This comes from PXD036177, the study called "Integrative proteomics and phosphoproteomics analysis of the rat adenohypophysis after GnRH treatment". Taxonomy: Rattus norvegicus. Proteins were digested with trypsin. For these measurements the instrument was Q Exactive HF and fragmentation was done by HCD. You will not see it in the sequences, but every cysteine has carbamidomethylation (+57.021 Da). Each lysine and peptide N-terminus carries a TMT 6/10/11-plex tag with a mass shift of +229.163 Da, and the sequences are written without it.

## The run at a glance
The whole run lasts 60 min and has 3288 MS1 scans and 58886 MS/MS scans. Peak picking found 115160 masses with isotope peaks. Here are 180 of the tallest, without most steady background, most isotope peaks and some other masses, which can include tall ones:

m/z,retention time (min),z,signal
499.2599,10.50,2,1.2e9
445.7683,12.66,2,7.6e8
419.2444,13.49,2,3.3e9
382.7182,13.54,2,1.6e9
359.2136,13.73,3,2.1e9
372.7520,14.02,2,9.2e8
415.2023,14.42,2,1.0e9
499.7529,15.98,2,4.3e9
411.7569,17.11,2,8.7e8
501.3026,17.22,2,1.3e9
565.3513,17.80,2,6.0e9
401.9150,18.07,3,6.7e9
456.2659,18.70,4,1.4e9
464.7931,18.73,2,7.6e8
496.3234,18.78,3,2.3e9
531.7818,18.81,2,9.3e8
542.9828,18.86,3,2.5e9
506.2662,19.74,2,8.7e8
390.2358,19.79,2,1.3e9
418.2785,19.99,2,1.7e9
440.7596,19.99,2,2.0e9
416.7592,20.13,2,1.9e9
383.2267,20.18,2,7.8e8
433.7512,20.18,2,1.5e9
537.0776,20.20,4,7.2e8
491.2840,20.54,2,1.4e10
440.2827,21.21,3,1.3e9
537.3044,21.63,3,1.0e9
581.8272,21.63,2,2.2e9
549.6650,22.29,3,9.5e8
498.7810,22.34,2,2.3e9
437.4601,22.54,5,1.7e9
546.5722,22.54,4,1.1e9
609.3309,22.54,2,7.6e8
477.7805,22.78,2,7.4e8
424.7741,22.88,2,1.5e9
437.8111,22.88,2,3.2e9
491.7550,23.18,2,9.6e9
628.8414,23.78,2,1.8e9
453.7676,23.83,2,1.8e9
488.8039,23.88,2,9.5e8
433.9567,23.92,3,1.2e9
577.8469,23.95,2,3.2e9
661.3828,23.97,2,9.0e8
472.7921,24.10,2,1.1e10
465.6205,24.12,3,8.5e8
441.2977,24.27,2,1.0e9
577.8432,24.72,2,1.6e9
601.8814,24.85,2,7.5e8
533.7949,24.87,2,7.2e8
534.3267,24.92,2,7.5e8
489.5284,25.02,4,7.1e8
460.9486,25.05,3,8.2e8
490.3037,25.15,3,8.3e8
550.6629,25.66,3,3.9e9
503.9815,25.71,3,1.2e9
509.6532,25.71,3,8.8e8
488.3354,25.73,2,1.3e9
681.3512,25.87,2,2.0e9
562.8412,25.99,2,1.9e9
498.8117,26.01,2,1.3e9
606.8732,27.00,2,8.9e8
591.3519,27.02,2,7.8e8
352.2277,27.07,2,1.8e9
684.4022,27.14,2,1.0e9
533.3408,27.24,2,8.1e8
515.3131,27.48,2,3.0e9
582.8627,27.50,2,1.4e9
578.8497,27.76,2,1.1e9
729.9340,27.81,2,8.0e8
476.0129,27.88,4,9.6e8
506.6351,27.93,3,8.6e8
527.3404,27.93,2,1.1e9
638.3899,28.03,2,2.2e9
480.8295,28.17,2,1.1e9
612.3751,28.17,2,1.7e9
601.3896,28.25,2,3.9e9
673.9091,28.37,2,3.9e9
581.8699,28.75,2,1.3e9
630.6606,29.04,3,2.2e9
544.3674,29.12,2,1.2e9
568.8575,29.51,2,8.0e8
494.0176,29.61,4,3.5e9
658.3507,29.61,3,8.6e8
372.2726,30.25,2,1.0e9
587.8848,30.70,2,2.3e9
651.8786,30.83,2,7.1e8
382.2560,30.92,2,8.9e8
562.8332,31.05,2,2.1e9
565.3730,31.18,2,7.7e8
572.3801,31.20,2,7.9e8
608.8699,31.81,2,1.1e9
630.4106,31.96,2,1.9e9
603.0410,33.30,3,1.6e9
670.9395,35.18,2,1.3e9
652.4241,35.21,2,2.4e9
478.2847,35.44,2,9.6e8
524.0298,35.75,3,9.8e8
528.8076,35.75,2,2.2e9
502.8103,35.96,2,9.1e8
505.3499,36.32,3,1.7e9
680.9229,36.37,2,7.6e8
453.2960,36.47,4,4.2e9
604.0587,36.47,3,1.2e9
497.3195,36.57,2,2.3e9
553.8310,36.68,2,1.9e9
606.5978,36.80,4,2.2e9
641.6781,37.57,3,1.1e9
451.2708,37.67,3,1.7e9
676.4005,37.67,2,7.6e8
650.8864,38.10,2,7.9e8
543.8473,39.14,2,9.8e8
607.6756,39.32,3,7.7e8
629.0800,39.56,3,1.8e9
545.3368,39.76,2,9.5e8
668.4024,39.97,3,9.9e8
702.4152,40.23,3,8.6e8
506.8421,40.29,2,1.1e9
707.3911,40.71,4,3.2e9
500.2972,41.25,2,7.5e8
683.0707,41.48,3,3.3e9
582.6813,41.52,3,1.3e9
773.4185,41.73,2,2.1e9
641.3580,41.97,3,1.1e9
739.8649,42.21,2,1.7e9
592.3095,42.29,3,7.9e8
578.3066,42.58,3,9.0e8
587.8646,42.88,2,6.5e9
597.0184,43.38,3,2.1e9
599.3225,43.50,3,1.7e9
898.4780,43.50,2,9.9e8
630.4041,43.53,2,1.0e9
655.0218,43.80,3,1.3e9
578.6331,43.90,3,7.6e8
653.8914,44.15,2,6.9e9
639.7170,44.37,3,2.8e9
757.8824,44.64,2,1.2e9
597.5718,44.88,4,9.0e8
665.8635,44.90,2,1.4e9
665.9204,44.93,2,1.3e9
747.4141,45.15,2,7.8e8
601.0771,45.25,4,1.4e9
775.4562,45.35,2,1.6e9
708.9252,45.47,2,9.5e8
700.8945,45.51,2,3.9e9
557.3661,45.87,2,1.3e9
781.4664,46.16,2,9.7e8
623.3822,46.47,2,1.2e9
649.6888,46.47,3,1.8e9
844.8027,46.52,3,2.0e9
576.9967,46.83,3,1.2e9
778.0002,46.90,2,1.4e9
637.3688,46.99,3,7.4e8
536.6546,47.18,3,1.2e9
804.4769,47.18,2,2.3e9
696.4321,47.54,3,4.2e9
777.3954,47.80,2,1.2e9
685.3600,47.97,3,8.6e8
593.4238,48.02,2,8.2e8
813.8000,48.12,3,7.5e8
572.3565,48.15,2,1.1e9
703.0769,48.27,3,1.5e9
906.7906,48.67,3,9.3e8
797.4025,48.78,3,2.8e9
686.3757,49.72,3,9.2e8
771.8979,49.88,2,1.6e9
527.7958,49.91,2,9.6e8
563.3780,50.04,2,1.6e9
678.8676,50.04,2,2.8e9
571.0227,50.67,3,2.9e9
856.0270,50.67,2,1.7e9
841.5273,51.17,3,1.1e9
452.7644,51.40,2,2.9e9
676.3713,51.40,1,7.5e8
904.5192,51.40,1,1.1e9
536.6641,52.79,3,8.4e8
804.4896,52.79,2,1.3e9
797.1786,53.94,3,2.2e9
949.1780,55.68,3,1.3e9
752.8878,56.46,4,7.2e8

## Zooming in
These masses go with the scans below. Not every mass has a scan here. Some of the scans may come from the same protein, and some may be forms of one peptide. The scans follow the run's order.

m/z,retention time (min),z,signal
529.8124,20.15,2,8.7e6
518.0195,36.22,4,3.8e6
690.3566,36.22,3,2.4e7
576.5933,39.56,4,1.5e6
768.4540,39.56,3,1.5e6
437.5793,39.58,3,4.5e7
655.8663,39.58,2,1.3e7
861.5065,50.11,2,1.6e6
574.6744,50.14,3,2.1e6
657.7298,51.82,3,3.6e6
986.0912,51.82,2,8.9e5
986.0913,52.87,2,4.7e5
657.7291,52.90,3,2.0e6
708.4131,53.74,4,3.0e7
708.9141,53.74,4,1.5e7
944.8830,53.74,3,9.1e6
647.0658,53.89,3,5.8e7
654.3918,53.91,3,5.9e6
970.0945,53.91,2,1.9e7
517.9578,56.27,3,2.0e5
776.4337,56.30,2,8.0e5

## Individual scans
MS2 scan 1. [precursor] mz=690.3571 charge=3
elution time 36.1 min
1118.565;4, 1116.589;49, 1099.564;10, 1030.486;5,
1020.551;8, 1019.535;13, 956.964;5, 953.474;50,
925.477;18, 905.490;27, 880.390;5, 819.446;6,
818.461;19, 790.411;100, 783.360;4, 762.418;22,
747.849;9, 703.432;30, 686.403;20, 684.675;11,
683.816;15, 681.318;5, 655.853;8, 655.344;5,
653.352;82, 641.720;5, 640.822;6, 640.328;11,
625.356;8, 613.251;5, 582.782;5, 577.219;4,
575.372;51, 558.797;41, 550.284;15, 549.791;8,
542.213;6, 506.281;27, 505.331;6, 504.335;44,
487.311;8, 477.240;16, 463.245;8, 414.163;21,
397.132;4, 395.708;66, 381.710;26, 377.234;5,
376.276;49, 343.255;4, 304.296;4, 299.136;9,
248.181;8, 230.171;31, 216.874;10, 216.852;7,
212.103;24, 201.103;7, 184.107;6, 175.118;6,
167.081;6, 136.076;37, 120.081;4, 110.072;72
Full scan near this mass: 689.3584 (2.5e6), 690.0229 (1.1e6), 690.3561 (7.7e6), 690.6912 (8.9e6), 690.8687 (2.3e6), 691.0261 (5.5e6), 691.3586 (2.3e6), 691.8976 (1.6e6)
Assignments: 790.411 [b4], 653.352 [b3], 110.072 [imm(H)], 395.708 [b4++], 575.372 [y3], 953.474 [b5], 1116.589 [y8], 376.276 [y1], 504.335 [y2], 558.797 [y8++], 136.076 [imm(Y)], 230.171 [tag ion], 703.432 [y4], 905.490 [y6], 506.281 [b2], 212.103 [PN internal], 762.418 [a4], 414.163 [PNSD internal], 686.403 [y4-NH3], 818.461 [y5], 925.477 [a5], 477.240 [b5++], 550.284 [y8-NH3++], 683.816 [b9++], 1019.535 [y7], 684.675 [prec-NH3+++], 640.328 [y9++], 1099.564 [y8-NH3], 299.136 [PNS internal], 747.849 [b10++], 625.356 [a3], 487.311 [y2-NH3], 549.791 [y8-H2O++], 184.107 [PN-CO internal], 120.081 [imm(F)], 783.360 [b11++]
Peptide matches:
* FEFHYPNSDQAQK (99%)
Protein: Coiled-coil and C2 domain-containing protein 1B (Cc2d1b, Q5FVK6)

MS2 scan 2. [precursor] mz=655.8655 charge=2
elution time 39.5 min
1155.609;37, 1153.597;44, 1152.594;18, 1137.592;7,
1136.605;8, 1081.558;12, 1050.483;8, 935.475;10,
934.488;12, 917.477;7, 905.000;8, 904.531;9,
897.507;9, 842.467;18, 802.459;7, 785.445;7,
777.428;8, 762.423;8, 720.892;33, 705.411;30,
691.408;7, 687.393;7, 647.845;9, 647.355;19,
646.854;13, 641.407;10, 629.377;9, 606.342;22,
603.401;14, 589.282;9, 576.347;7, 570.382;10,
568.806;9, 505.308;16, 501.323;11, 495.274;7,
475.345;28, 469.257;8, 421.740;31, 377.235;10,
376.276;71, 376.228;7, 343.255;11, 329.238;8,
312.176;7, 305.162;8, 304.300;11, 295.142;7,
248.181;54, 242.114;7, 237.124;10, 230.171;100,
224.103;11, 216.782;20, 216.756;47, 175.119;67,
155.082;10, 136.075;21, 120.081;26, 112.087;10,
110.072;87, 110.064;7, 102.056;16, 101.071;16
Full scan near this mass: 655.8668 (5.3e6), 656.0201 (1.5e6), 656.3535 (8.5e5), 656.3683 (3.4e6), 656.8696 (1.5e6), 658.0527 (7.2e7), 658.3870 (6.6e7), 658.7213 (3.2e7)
Assignments: 230.171 [tag ion], 110.072 [imm(H)], 175.119 [y1], 421.740 [b5++], 705.411 [b4], 120.081 [imm(F)], 606.342 [b3], 647.355 [prec-NH3++], 842.467 [b5], 101.071 [imm(Q)], 646.854 [prec-H2O++], 934.488 [y7], 377.235 [b1], 112.087 [imm(R-NH3)], 568.806 [b7++], 589.282 [y4-NH3], 469.257 [y3], 1136.605 [b7], 305.162 [y2-NH3], 917.477 [y7-NH3], 495.274 [b6++], 687.393 [b4-H2O]
Peptide matches:
* FQTVHFFR (95%)
Protein: Glyoxalase domain-containing protein 4 (Glod4, Q5I0D1)

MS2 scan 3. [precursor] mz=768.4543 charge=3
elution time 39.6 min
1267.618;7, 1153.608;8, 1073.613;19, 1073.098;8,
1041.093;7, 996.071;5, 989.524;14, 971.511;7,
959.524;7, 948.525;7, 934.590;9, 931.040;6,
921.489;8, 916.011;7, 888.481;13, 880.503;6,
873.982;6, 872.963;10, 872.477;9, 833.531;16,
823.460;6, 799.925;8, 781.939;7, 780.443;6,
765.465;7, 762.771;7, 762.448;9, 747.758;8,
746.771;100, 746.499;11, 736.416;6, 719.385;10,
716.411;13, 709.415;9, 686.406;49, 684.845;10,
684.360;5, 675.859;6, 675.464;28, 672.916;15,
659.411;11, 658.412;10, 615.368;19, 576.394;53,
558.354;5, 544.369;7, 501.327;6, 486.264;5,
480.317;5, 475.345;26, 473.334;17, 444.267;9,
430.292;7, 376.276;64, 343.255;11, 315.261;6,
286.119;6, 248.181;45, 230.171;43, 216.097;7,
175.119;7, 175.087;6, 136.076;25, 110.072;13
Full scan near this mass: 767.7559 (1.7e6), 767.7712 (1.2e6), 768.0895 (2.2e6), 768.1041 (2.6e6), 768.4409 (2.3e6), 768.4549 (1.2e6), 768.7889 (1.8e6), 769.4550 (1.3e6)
Assignments: 376.276 [y1], 230.171 [tag ion], 473.334 [y2], 672.916 [y8++], 716.411 [b9++], 762.448 [prec-H2O+++], 444.267 [b2], 762.771 [prec-NH3+++], 916.011 [b13++], 544.369 [y3], 959.524 [b7], 880.503 [b12++], 780.443 [b10++]
Peptide matches:
* VDLSTVDKDQSIAPK (99%)
Protein: Dolichyl-diphosphooligosaccharide--protein glycosyltransferase subunit 2 (Rpn2, P25235)

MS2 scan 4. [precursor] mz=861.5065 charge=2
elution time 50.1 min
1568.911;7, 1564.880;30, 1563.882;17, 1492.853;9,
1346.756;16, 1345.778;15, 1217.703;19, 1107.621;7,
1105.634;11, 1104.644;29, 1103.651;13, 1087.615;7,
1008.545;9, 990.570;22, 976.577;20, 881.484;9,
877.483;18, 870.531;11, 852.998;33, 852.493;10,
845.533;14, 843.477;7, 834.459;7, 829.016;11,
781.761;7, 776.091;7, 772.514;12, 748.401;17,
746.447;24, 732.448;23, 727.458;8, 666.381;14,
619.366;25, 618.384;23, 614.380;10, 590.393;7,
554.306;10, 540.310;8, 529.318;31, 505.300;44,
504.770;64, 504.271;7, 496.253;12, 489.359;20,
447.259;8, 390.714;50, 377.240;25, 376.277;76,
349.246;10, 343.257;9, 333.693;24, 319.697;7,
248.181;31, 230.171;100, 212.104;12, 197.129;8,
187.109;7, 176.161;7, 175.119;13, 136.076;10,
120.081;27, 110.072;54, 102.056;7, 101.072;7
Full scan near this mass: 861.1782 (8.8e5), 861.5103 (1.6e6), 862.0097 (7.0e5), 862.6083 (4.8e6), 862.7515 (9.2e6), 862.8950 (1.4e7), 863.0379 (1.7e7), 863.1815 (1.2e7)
Assignments: 230.171 [tag ion], 376.277 [y1], 505.300 [b2], 852.998 [prec-NH3++], 1104.644 [y7], 120.081 [imm(F)], 619.366 [y3], 377.240 [b1], 746.447 [b4], 732.448 [y4], 618.384 [b3], 990.570 [b6], 976.577 [y6], 1217.703 [b8], 877.483 [b5], 1346.756 [b9], 1345.778 [y9], 845.533 [y5], 1103.651 [b7], 349.246 [a1], 101.072 [imm(Q)], 1087.615 [y7-NH3], 102.056 [imm(E)], 590.393 [a3]
Peptide matches:
* FQIQMLLNEK (99%)
Protein: Multiple inositol polyphosphate phosphatase 1 (Minpp1, O35217)

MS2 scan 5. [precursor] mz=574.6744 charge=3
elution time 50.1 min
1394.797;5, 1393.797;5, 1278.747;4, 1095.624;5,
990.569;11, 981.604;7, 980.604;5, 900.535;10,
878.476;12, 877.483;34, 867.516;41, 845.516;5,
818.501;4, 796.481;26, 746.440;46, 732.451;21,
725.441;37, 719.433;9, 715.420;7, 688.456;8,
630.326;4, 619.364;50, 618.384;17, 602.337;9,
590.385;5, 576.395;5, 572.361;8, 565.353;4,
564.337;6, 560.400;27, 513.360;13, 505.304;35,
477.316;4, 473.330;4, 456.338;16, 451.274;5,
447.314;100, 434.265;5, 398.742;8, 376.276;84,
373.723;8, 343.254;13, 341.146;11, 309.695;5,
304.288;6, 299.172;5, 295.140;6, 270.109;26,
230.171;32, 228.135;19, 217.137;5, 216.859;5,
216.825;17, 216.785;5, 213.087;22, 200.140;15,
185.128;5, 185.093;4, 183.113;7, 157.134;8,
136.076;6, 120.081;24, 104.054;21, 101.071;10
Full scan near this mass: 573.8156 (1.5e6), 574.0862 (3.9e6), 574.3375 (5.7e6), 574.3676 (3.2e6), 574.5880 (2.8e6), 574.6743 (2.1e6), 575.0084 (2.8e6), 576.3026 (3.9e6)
The same neutral mass as scan 4, in a different charge state and at about the same time. Shared peaks include scan 4's b2, b3, b4, b5, b6, y1, y3 and y4.
Assignments: 376.276 [y1], 619.364 [y3], 746.440 [b4], 505.304 [b2], 877.483 [b5], 230.171 [tag ion], 120.081 [imm(F)], 104.054 [imm(M)], 732.451 [y4], 618.384 [b3], 990.569 [b6], 101.071 [imm(Q)], 602.337 [y3-NH3], 715.420 [y4-NH3], 590.385 [a3]
Peptide matches:
* FQIQMLLNEK (99%)
Protein: Multiple inositol polyphosphate phosphatase 1 (Minpp1, O35217)
Probable second peptide in the scan: LLGPDAAINLADPDGALAK [z=4] - 447.314 [y2], 456.338 [b2], 513.360 [b3], 560.400 [y3], 688.456 [y5], 725.441 [b5], 796.481 [b6], 867.516 [b7], 900.535 [y7], 980.604 [b8], 1393.797 [b12]

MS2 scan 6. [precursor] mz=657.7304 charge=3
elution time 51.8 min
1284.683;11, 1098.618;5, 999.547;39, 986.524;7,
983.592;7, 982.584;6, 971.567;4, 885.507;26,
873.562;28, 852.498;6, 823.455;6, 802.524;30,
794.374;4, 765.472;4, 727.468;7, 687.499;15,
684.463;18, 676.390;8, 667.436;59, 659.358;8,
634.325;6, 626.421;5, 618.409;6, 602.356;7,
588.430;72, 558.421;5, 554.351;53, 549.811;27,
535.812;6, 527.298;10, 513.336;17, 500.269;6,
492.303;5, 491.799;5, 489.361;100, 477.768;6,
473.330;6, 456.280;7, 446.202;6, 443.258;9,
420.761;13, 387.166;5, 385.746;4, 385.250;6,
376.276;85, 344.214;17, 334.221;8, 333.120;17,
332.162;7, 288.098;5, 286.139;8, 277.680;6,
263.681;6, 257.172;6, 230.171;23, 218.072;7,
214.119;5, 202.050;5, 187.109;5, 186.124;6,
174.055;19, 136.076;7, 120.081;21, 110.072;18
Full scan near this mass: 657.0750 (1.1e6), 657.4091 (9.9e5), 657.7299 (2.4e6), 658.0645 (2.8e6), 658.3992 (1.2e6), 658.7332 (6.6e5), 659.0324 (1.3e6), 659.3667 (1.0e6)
Assignments: 489.361 [y2], 376.276 [y1], 588.430 [y3], 667.436 [b4], 554.351 [b3], 999.547 [b6], 802.524 [y5], 873.562 [y6], 885.507 [b5], 230.171 [tag ion], 344.214 [b1], 333.120 [W[+31.9898]N internal], 687.499 [y4], 1284.683 [b9], 286.139 [VAD internal], 332.162 [LW[+31.9898] internal], 446.202 [LW[+31.9898]N internal], 186.124 [NV-CO internal], 1098.618 [b7], 214.119 [NV internal]
Peptide matches:
* NPILW[+31.9898]NVADVVIK (90%)
Protein: Dolichyl-diphosphooligosaccharide--protein glycosyltransferase subunit 2 (Rpn2, P25235)

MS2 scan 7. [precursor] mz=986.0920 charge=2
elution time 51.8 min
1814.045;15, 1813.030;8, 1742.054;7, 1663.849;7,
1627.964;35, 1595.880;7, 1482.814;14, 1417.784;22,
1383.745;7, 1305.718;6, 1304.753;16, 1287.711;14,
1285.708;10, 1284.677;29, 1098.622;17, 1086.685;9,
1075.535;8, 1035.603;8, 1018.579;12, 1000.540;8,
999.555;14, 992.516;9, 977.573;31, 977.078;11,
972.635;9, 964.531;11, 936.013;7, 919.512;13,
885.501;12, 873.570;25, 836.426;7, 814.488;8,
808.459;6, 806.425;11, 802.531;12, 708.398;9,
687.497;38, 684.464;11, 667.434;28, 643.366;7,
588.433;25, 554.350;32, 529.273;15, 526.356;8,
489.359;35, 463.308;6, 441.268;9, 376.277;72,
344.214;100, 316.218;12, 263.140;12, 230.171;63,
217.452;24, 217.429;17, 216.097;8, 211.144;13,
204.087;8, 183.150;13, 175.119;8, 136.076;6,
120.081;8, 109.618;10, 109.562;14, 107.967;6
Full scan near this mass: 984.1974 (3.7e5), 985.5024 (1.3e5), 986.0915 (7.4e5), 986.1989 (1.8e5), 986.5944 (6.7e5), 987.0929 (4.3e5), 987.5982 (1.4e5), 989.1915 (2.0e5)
Same neutral mass as scan 6, in a different charge state and at about the same time. The peaks in common include scan 6's b7, b9, y1, y2, y3, y4, y5 and y6.
Assignments: 344.214 [b1], 376.277 [y1], 230.171 [tag ion], 687.497 [y4], 489.359 [y2], 1627.964 [y12], 554.350 [b3], 977.573 [prec-NH3++], 1284.677 [b9], 667.434 [b4], 588.433 [y3], 873.570 [y6], 1098.622 [b7], 1304.753 [y9], 999.555 [b6], 1287.711 [y9-NH3], 1482.814 [b11], 211.144 [PI internal], 183.150 [PI-CO internal], 316.218 [a1], 885.501 [b5], 802.531 [y5], 977.078 [prec-H2O++], 441.268 [b2], 972.635 [y7], 1086.685 [y8], 814.488 [y12++], 526.356 [a3], 1595.880 [b12], 1383.745 [b10]
Peptide matches:
* NPILW[+31.9898]NVADVVIK (90%)
Protein: Dolichyl-diphosphooligosaccharide--protein glycosyltransferase subunit 2 (Rpn2, P25235)

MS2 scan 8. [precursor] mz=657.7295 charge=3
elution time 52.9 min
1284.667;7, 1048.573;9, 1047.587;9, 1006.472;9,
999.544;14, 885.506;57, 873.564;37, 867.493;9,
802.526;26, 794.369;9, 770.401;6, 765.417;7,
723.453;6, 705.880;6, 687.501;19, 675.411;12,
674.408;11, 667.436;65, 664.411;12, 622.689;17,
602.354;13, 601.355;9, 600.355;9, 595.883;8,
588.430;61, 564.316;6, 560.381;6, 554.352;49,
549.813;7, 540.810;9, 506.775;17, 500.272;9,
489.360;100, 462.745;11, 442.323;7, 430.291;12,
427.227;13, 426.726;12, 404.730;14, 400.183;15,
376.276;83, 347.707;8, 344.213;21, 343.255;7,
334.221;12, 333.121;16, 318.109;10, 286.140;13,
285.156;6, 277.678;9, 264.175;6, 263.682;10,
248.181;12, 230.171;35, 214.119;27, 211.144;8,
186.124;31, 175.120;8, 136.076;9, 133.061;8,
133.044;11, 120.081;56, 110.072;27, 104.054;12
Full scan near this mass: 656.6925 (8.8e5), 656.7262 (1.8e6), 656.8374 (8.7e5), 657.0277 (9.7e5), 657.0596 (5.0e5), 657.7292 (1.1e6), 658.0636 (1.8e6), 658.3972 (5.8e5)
Same precursor as scan 6. Shared peaks include scan 6's b5, b6, y1, y2, y3, y4, y5 and y6.
Assignments: 489.360 [y2], 376.276 [y1], 667.436 [b4], 588.430 [y3], 885.506 [b5], 554.352 [b3], 873.564 [y6], 230.171 [tag ion], 186.124 [NV-CO internal], 214.119 [NV internal], 802.526 [y5], 344.213 [b1], 687.501 [y4], 333.121 [W[+31.9898]N internal], 400.183 [NVAD internal], 999.544 [b6], 286.140 [VAD internal], 867.493 [b5-H2O], 211.144 [PI internal], 285.156 [NVA internal]
Peptide matches:
* NPILW[+31.9898]NVADVVIK (90%)
Protein: Dolichyl-diphosphooligosaccharide--protein glycosyltransferase subunit 2 (Rpn2, P25235)

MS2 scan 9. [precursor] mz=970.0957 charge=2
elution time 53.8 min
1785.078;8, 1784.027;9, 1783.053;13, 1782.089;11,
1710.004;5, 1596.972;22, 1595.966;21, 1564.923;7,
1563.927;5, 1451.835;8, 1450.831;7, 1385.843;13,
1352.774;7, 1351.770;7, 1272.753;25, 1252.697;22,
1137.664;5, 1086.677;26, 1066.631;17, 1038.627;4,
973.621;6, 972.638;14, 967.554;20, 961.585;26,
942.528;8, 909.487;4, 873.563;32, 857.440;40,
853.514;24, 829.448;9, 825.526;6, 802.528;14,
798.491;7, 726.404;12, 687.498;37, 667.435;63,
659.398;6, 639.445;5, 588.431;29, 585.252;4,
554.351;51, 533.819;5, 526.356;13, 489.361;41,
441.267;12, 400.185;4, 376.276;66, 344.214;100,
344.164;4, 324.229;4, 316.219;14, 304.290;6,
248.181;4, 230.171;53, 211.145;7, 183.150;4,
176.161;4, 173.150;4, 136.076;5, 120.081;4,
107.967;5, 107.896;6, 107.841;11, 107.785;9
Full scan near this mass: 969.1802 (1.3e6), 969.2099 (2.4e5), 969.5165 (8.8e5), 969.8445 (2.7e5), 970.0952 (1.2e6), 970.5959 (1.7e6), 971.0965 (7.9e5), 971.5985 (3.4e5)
Against scan 8, the neutral mass is about 31.99 Da lighter. Recurring here: scan 8's b3, b4, y1, y2, y3, y4, y5 and y6. Moved by the same mass: scan 8's b5 to 853.514, b6 to 967.554.
Assignments: 344.214 [b1], 376.276 [y1], 667.435 [b4], 230.171 [tag ion], 554.351 [b3], 489.361 [y2], 687.498 [y4], 873.563 [y6], 588.431 [y3], 1086.677 [y8], 961.585 [prec-NH3++], 1272.753 [y9], 853.514 [b5], 1252.697 [b9], 1596.972 [y12 M+1], 1595.966 [y12], 967.554 [b6], 1066.631 [b7], 802.528 [y5], 316.219 [a1], 972.638 [y7], 526.356 [a3], 1385.843 [y10], 441.267 [b2], 1451.835 [b11 M+1], 1564.923 [b12 M+1], 1352.774 [b10 M+1], 211.145 [PI internal], 1450.831 [b11], 798.491 [y12++], 1351.770 [b10], 825.526 [a5], 1137.664 [b8], 639.445 [a4], 1563.927 [b12], 324.229 [PIL internal], 183.150 [PI-CO internal], 400.185 [NVAD internal], 1038.627 [a7]
Peptide matches:
* NPILWNVADVVIK (99%)
Protein: Dolichyl-diphosphooligosaccharide--protein glycosyltransferase subunit 2 (Rpn2, P25235)

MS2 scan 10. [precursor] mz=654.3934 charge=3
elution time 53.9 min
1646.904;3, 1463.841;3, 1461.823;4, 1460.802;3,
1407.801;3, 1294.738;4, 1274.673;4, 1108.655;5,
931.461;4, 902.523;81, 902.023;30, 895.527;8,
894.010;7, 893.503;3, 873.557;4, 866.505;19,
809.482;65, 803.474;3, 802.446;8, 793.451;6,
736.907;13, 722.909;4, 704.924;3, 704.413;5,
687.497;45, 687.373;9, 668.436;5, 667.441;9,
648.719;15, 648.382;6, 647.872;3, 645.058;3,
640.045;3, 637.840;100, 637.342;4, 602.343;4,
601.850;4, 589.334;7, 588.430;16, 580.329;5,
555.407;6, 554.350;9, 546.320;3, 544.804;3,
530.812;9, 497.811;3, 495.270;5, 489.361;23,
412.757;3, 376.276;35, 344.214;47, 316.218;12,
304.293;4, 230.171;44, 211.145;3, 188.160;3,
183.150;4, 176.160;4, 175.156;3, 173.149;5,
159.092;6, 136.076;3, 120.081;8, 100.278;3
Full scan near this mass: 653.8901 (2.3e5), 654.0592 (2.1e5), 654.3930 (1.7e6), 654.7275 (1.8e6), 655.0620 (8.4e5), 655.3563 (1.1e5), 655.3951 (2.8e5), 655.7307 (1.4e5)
Compared with scan 9, this peptide measures about 21.98 Da heavier. Shared peaks include scan 9's b1, b3, b4, y1, y2, y3 and y4. Moved by the same mass, divided by the ion's charge: that scan's b9 to 1274.673, y8 to 1108.655, y9 to 1294.738, y12++ to 809.482.
Assignments: 809.482 [y12++], 344.214 [b1], 687.497 [y4], 230.171 [tag ion], 376.276 [y1], 489.361 [y2], 588.430 [y3], 648.719 [prec-NH3+++], 316.218 [a1], 554.350 [b3], 667.441 [b4], 159.092 [imm(W)], 704.413 [y10++], 1108.655 [y8], 183.150 [PI-CO internal], 1274.673 [b9], 1294.738 [y9], 647.872 [y9++], 211.145 [PI internal], 497.811 [y7++], 546.320 [y8-NH3++], 412.757 [y5++]
Peptide matches:
* NPILWNVADVVIK with a sodium ion in place of a proton (+21.982 Da); the site is not settled (90%)
Protein: Dolichyl-diphosphooligosaccharide--protein glycosyltransferase subunit 2 (Rpn2, P25235)

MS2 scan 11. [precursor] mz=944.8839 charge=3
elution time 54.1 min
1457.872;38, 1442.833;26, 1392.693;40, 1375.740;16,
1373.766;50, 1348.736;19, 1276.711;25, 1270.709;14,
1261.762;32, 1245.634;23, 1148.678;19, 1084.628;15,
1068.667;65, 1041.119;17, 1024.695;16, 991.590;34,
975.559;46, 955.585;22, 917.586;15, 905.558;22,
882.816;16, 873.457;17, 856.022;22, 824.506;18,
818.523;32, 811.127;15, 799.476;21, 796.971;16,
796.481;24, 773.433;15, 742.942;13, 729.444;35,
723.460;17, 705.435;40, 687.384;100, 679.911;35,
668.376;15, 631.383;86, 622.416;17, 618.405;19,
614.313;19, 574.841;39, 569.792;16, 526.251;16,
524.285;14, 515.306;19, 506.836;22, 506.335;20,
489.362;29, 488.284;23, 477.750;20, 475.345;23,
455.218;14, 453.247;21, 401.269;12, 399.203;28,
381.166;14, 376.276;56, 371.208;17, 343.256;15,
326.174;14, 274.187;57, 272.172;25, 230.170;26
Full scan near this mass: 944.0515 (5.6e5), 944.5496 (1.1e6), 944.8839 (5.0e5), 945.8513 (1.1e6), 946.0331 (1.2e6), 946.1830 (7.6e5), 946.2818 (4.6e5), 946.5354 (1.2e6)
Assignments: 687.384 [y13++], 631.383 [b7++], 1373.766 [y13], 975.559 [y9], 574.841 [b6++], 1457.872 [b9], 729.444 [b9++], 679.911 [b8++], 1261.762 [b7], 399.203 [PPGF internal], 230.170 [tag ion], 272.172 [y2], 1276.711 [y12], 488.284 [y9++], 1148.678 [b6], 668.376 [y6], 326.174 [y6-NH3++], 401.269 [b3++]
Peptide matches:
* KVDFAELPVPPGFPPIPGLEPR with an M+2 precursor (90%)
Protein: Coiled-coil and C2 domain-containing protein 1B (Cc2d1b, Q5FVK6)

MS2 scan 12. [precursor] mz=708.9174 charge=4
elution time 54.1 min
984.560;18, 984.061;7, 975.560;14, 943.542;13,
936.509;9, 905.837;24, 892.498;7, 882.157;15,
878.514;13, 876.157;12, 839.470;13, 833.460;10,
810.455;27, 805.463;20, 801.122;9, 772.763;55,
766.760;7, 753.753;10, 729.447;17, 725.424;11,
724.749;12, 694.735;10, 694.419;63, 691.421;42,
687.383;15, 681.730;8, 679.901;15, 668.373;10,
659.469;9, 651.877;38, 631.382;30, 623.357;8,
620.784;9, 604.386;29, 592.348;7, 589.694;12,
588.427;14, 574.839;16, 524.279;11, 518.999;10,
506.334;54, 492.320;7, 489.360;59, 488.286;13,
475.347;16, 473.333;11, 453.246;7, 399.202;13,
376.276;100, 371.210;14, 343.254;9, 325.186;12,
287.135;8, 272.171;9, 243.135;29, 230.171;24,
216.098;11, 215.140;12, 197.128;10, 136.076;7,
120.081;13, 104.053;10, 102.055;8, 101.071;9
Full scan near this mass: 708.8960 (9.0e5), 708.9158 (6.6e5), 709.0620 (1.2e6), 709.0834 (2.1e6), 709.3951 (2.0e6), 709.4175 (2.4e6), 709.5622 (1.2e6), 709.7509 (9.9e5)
Assignments: 631.382 [b7++], 230.171 [tag ion], 729.447 [b9++], 574.839 [b6++], 679.901 [b8++], 687.383 [y13++], 975.560 [y9], 120.081 [imm(F)], 488.286 [y9++], 878.514 [y8], 668.373 [y6], 272.171 [y2], 102.055 [imm(E)]
Peptide matches:
* KVDFAELPVPPGFPPIPGLEPR with an M+2 precursor (75%)
Protein: Coiled-coil and C2 domain-containing protein 1B (Cc2d1b, Q5FVK6), if the peptide is right

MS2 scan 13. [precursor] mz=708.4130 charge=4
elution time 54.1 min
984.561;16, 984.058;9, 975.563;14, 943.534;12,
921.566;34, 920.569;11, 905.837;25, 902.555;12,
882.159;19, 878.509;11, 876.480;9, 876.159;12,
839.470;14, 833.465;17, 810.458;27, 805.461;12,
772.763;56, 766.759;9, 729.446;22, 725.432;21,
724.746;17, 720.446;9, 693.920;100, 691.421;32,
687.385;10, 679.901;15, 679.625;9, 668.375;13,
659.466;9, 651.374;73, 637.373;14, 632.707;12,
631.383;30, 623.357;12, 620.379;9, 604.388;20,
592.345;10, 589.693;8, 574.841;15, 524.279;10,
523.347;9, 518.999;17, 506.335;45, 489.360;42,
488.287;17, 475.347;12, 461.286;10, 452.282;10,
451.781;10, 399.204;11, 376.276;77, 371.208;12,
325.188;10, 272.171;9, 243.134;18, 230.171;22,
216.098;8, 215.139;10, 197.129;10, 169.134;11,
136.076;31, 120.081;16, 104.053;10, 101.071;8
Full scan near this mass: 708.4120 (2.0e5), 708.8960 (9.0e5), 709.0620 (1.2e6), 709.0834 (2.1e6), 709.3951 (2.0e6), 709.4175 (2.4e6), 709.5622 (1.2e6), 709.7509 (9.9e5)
Assignments: 631.383 [b7++], 230.171 [tag ion], 729.446 [b9++], 833.465 [y16-NH3++], 488.287 [y9++], 120.081 [imm(F)], 574.841 [b6++], 975.563 [y9], 668.375 [y6], 878.509 [y8], 687.385 [y13++], 720.446 [b9-H2O++], 272.171 [y2]
Peptide matches:
* KVDFAELPVPPGFPPIPGLEPR (90%)
Protein: Coiled-coil and C2 domain-containing protein 1B (Cc2d1b, Q5FVK6)

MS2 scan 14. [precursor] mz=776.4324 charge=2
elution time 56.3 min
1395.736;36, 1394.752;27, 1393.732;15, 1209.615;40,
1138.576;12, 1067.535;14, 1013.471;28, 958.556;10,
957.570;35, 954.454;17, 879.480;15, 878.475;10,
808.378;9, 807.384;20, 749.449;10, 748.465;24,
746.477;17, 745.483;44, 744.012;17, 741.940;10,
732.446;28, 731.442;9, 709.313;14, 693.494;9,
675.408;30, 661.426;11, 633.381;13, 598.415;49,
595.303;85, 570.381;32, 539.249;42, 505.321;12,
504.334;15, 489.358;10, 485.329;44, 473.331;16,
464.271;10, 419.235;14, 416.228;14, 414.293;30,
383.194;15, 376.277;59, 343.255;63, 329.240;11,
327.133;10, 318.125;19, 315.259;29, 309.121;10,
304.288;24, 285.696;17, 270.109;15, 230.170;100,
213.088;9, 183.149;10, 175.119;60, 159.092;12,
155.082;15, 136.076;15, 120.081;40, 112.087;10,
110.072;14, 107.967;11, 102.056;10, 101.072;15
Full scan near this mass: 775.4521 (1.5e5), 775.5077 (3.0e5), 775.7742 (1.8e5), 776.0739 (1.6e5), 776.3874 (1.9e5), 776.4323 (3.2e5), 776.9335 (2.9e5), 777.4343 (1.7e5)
Assignments: 230.170 [tag ion], 595.303 [y4], 343.255 [b1], 175.119 [y1], 598.415 [b4], 485.329 [b3], 745.483 [b5], 120.081 [imm(F)], 1209.615 [y10], 957.570 [b7], 414.293 [b2], 315.259 [a1], 807.384 [y6], 318.125 [y2-NH3], 954.454 [y7], 1067.535 [y8], 1138.576 [y9], 112.087 [imm(R-NH3)], 213.088 [PD internal]
Peptide matches:
* LAALFPDLFCR (99%)
Protein: Multiple inositol polyphosphate phosphatase 1 (Minpp1, O35217)

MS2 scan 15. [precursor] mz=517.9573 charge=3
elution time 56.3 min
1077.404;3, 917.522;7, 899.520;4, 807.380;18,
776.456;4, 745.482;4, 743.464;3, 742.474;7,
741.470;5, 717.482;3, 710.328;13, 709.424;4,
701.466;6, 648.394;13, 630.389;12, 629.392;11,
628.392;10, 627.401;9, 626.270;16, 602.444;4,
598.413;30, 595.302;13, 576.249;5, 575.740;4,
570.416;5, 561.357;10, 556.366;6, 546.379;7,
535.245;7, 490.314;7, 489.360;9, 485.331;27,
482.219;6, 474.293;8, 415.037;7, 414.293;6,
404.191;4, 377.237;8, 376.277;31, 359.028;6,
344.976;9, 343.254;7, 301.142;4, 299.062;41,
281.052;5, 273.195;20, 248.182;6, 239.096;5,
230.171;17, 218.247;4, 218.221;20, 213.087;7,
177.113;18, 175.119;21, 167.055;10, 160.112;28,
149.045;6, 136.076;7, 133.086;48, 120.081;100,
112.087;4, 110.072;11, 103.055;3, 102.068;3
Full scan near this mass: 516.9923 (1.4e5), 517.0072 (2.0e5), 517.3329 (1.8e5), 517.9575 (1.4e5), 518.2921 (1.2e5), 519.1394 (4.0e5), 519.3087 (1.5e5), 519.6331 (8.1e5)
Same neutral mass as scan 14, at another charge and at about the same time. Shared peaks include that scan's b1, b2, b3, b4, b5, y1, y4 and y6.
Assignments: 120.081 [imm(F)], 598.413 [b4], 485.331 [b3], 175.119 [y1], 807.380 [y6], 230.171 [tag ion], 595.302 [y4], 710.328 [y5], 343.254 [b1], 482.219 [y3], 414.293 [b2], 570.416 [a4], 745.482 [b5], 404.191 [y6++], 112.087 [imm(R-NH3)], 717.482 [a5]
Peptide matches:
* LAALFPDLFCR (99%)
Protein: Multiple inositol polyphosphate phosphatase 1 (Minpp1, O35217)

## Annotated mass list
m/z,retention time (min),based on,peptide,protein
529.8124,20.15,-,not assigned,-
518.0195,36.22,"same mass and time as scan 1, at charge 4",FEFHYPNSDQAQK,Cc2d1b
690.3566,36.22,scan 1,FEFHYPNSDQAQK,Cc2d1b
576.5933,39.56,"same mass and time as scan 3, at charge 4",VDLSTVDKDQSIAPK,Rpn2
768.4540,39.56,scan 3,VDLSTVDKDQSIAPK,Rpn2
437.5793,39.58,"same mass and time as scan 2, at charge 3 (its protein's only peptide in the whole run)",FQTVHFFR,Glod4 (rests on one peptide)
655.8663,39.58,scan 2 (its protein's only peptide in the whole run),FQTVHFFR,Glod4 (rests on one peptide)
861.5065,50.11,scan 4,FQIQMLLNEK,Minpp1
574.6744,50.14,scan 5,FQIQMLLNEK,Minpp1
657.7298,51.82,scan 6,NPILW[+31.9898]NVADVVIK,Rpn2
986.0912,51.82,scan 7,NPILW[+31.9898]NVADVVIK,Rpn2
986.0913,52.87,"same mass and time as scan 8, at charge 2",NPILW[+31.9898]NVADVVIK,Rpn2
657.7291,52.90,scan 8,NPILW[+31.9898]NVADVVIK,Rpn2
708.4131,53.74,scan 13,KVDFAELPVPPGFPPIPGLEPR,Cc2d1b
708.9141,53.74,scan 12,KVDFAELPVPPGFPPIPGLEPR with an M+2 precursor (uncertain),"Cc2d1b, if the peptide is right"
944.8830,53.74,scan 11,KVDFAELPVPPGFPPIPGLEPR with an M+2 precursor,Cc2d1b
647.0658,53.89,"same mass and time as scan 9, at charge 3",NPILWNVADVVIK,Rpn2
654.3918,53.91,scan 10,NPILWNVADVVIK with a sodium ion in place of a proton (+21.982 Da) (unlocalised),Rpn2
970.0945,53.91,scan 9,NPILWNVADVVIK,Rpn2
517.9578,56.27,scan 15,LAALFPDLFCR,Minpp1
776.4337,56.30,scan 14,LAALFPDLFCR,Minpp1

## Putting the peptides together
- Scans 1, 11 and 13: 2 peptides of Coiled-coil and C2 domain-containing protein 1B (Cc2d1b, Q5FVK6). These scans cover residues 433-454 and 720-732 of its 850 residues. Scan 12 may belong here too.
- Scans 3, 6, 7, 8, 9 and 10: 2 peptides of Dolichyl-diphosphooligosaccharide--protein glycosyltransferase subunit 2 (Rpn2, P25235). These scans cover residues 378-392 and 492-504 of its 631 residues.
- Scans 4, 5, 14 and 15: 2 peptides of Multiple inositol polyphosphate phosphatase 1 (Minpp1, O35217). These scans cover residues 155-165 and 426-435 of its 481 residues.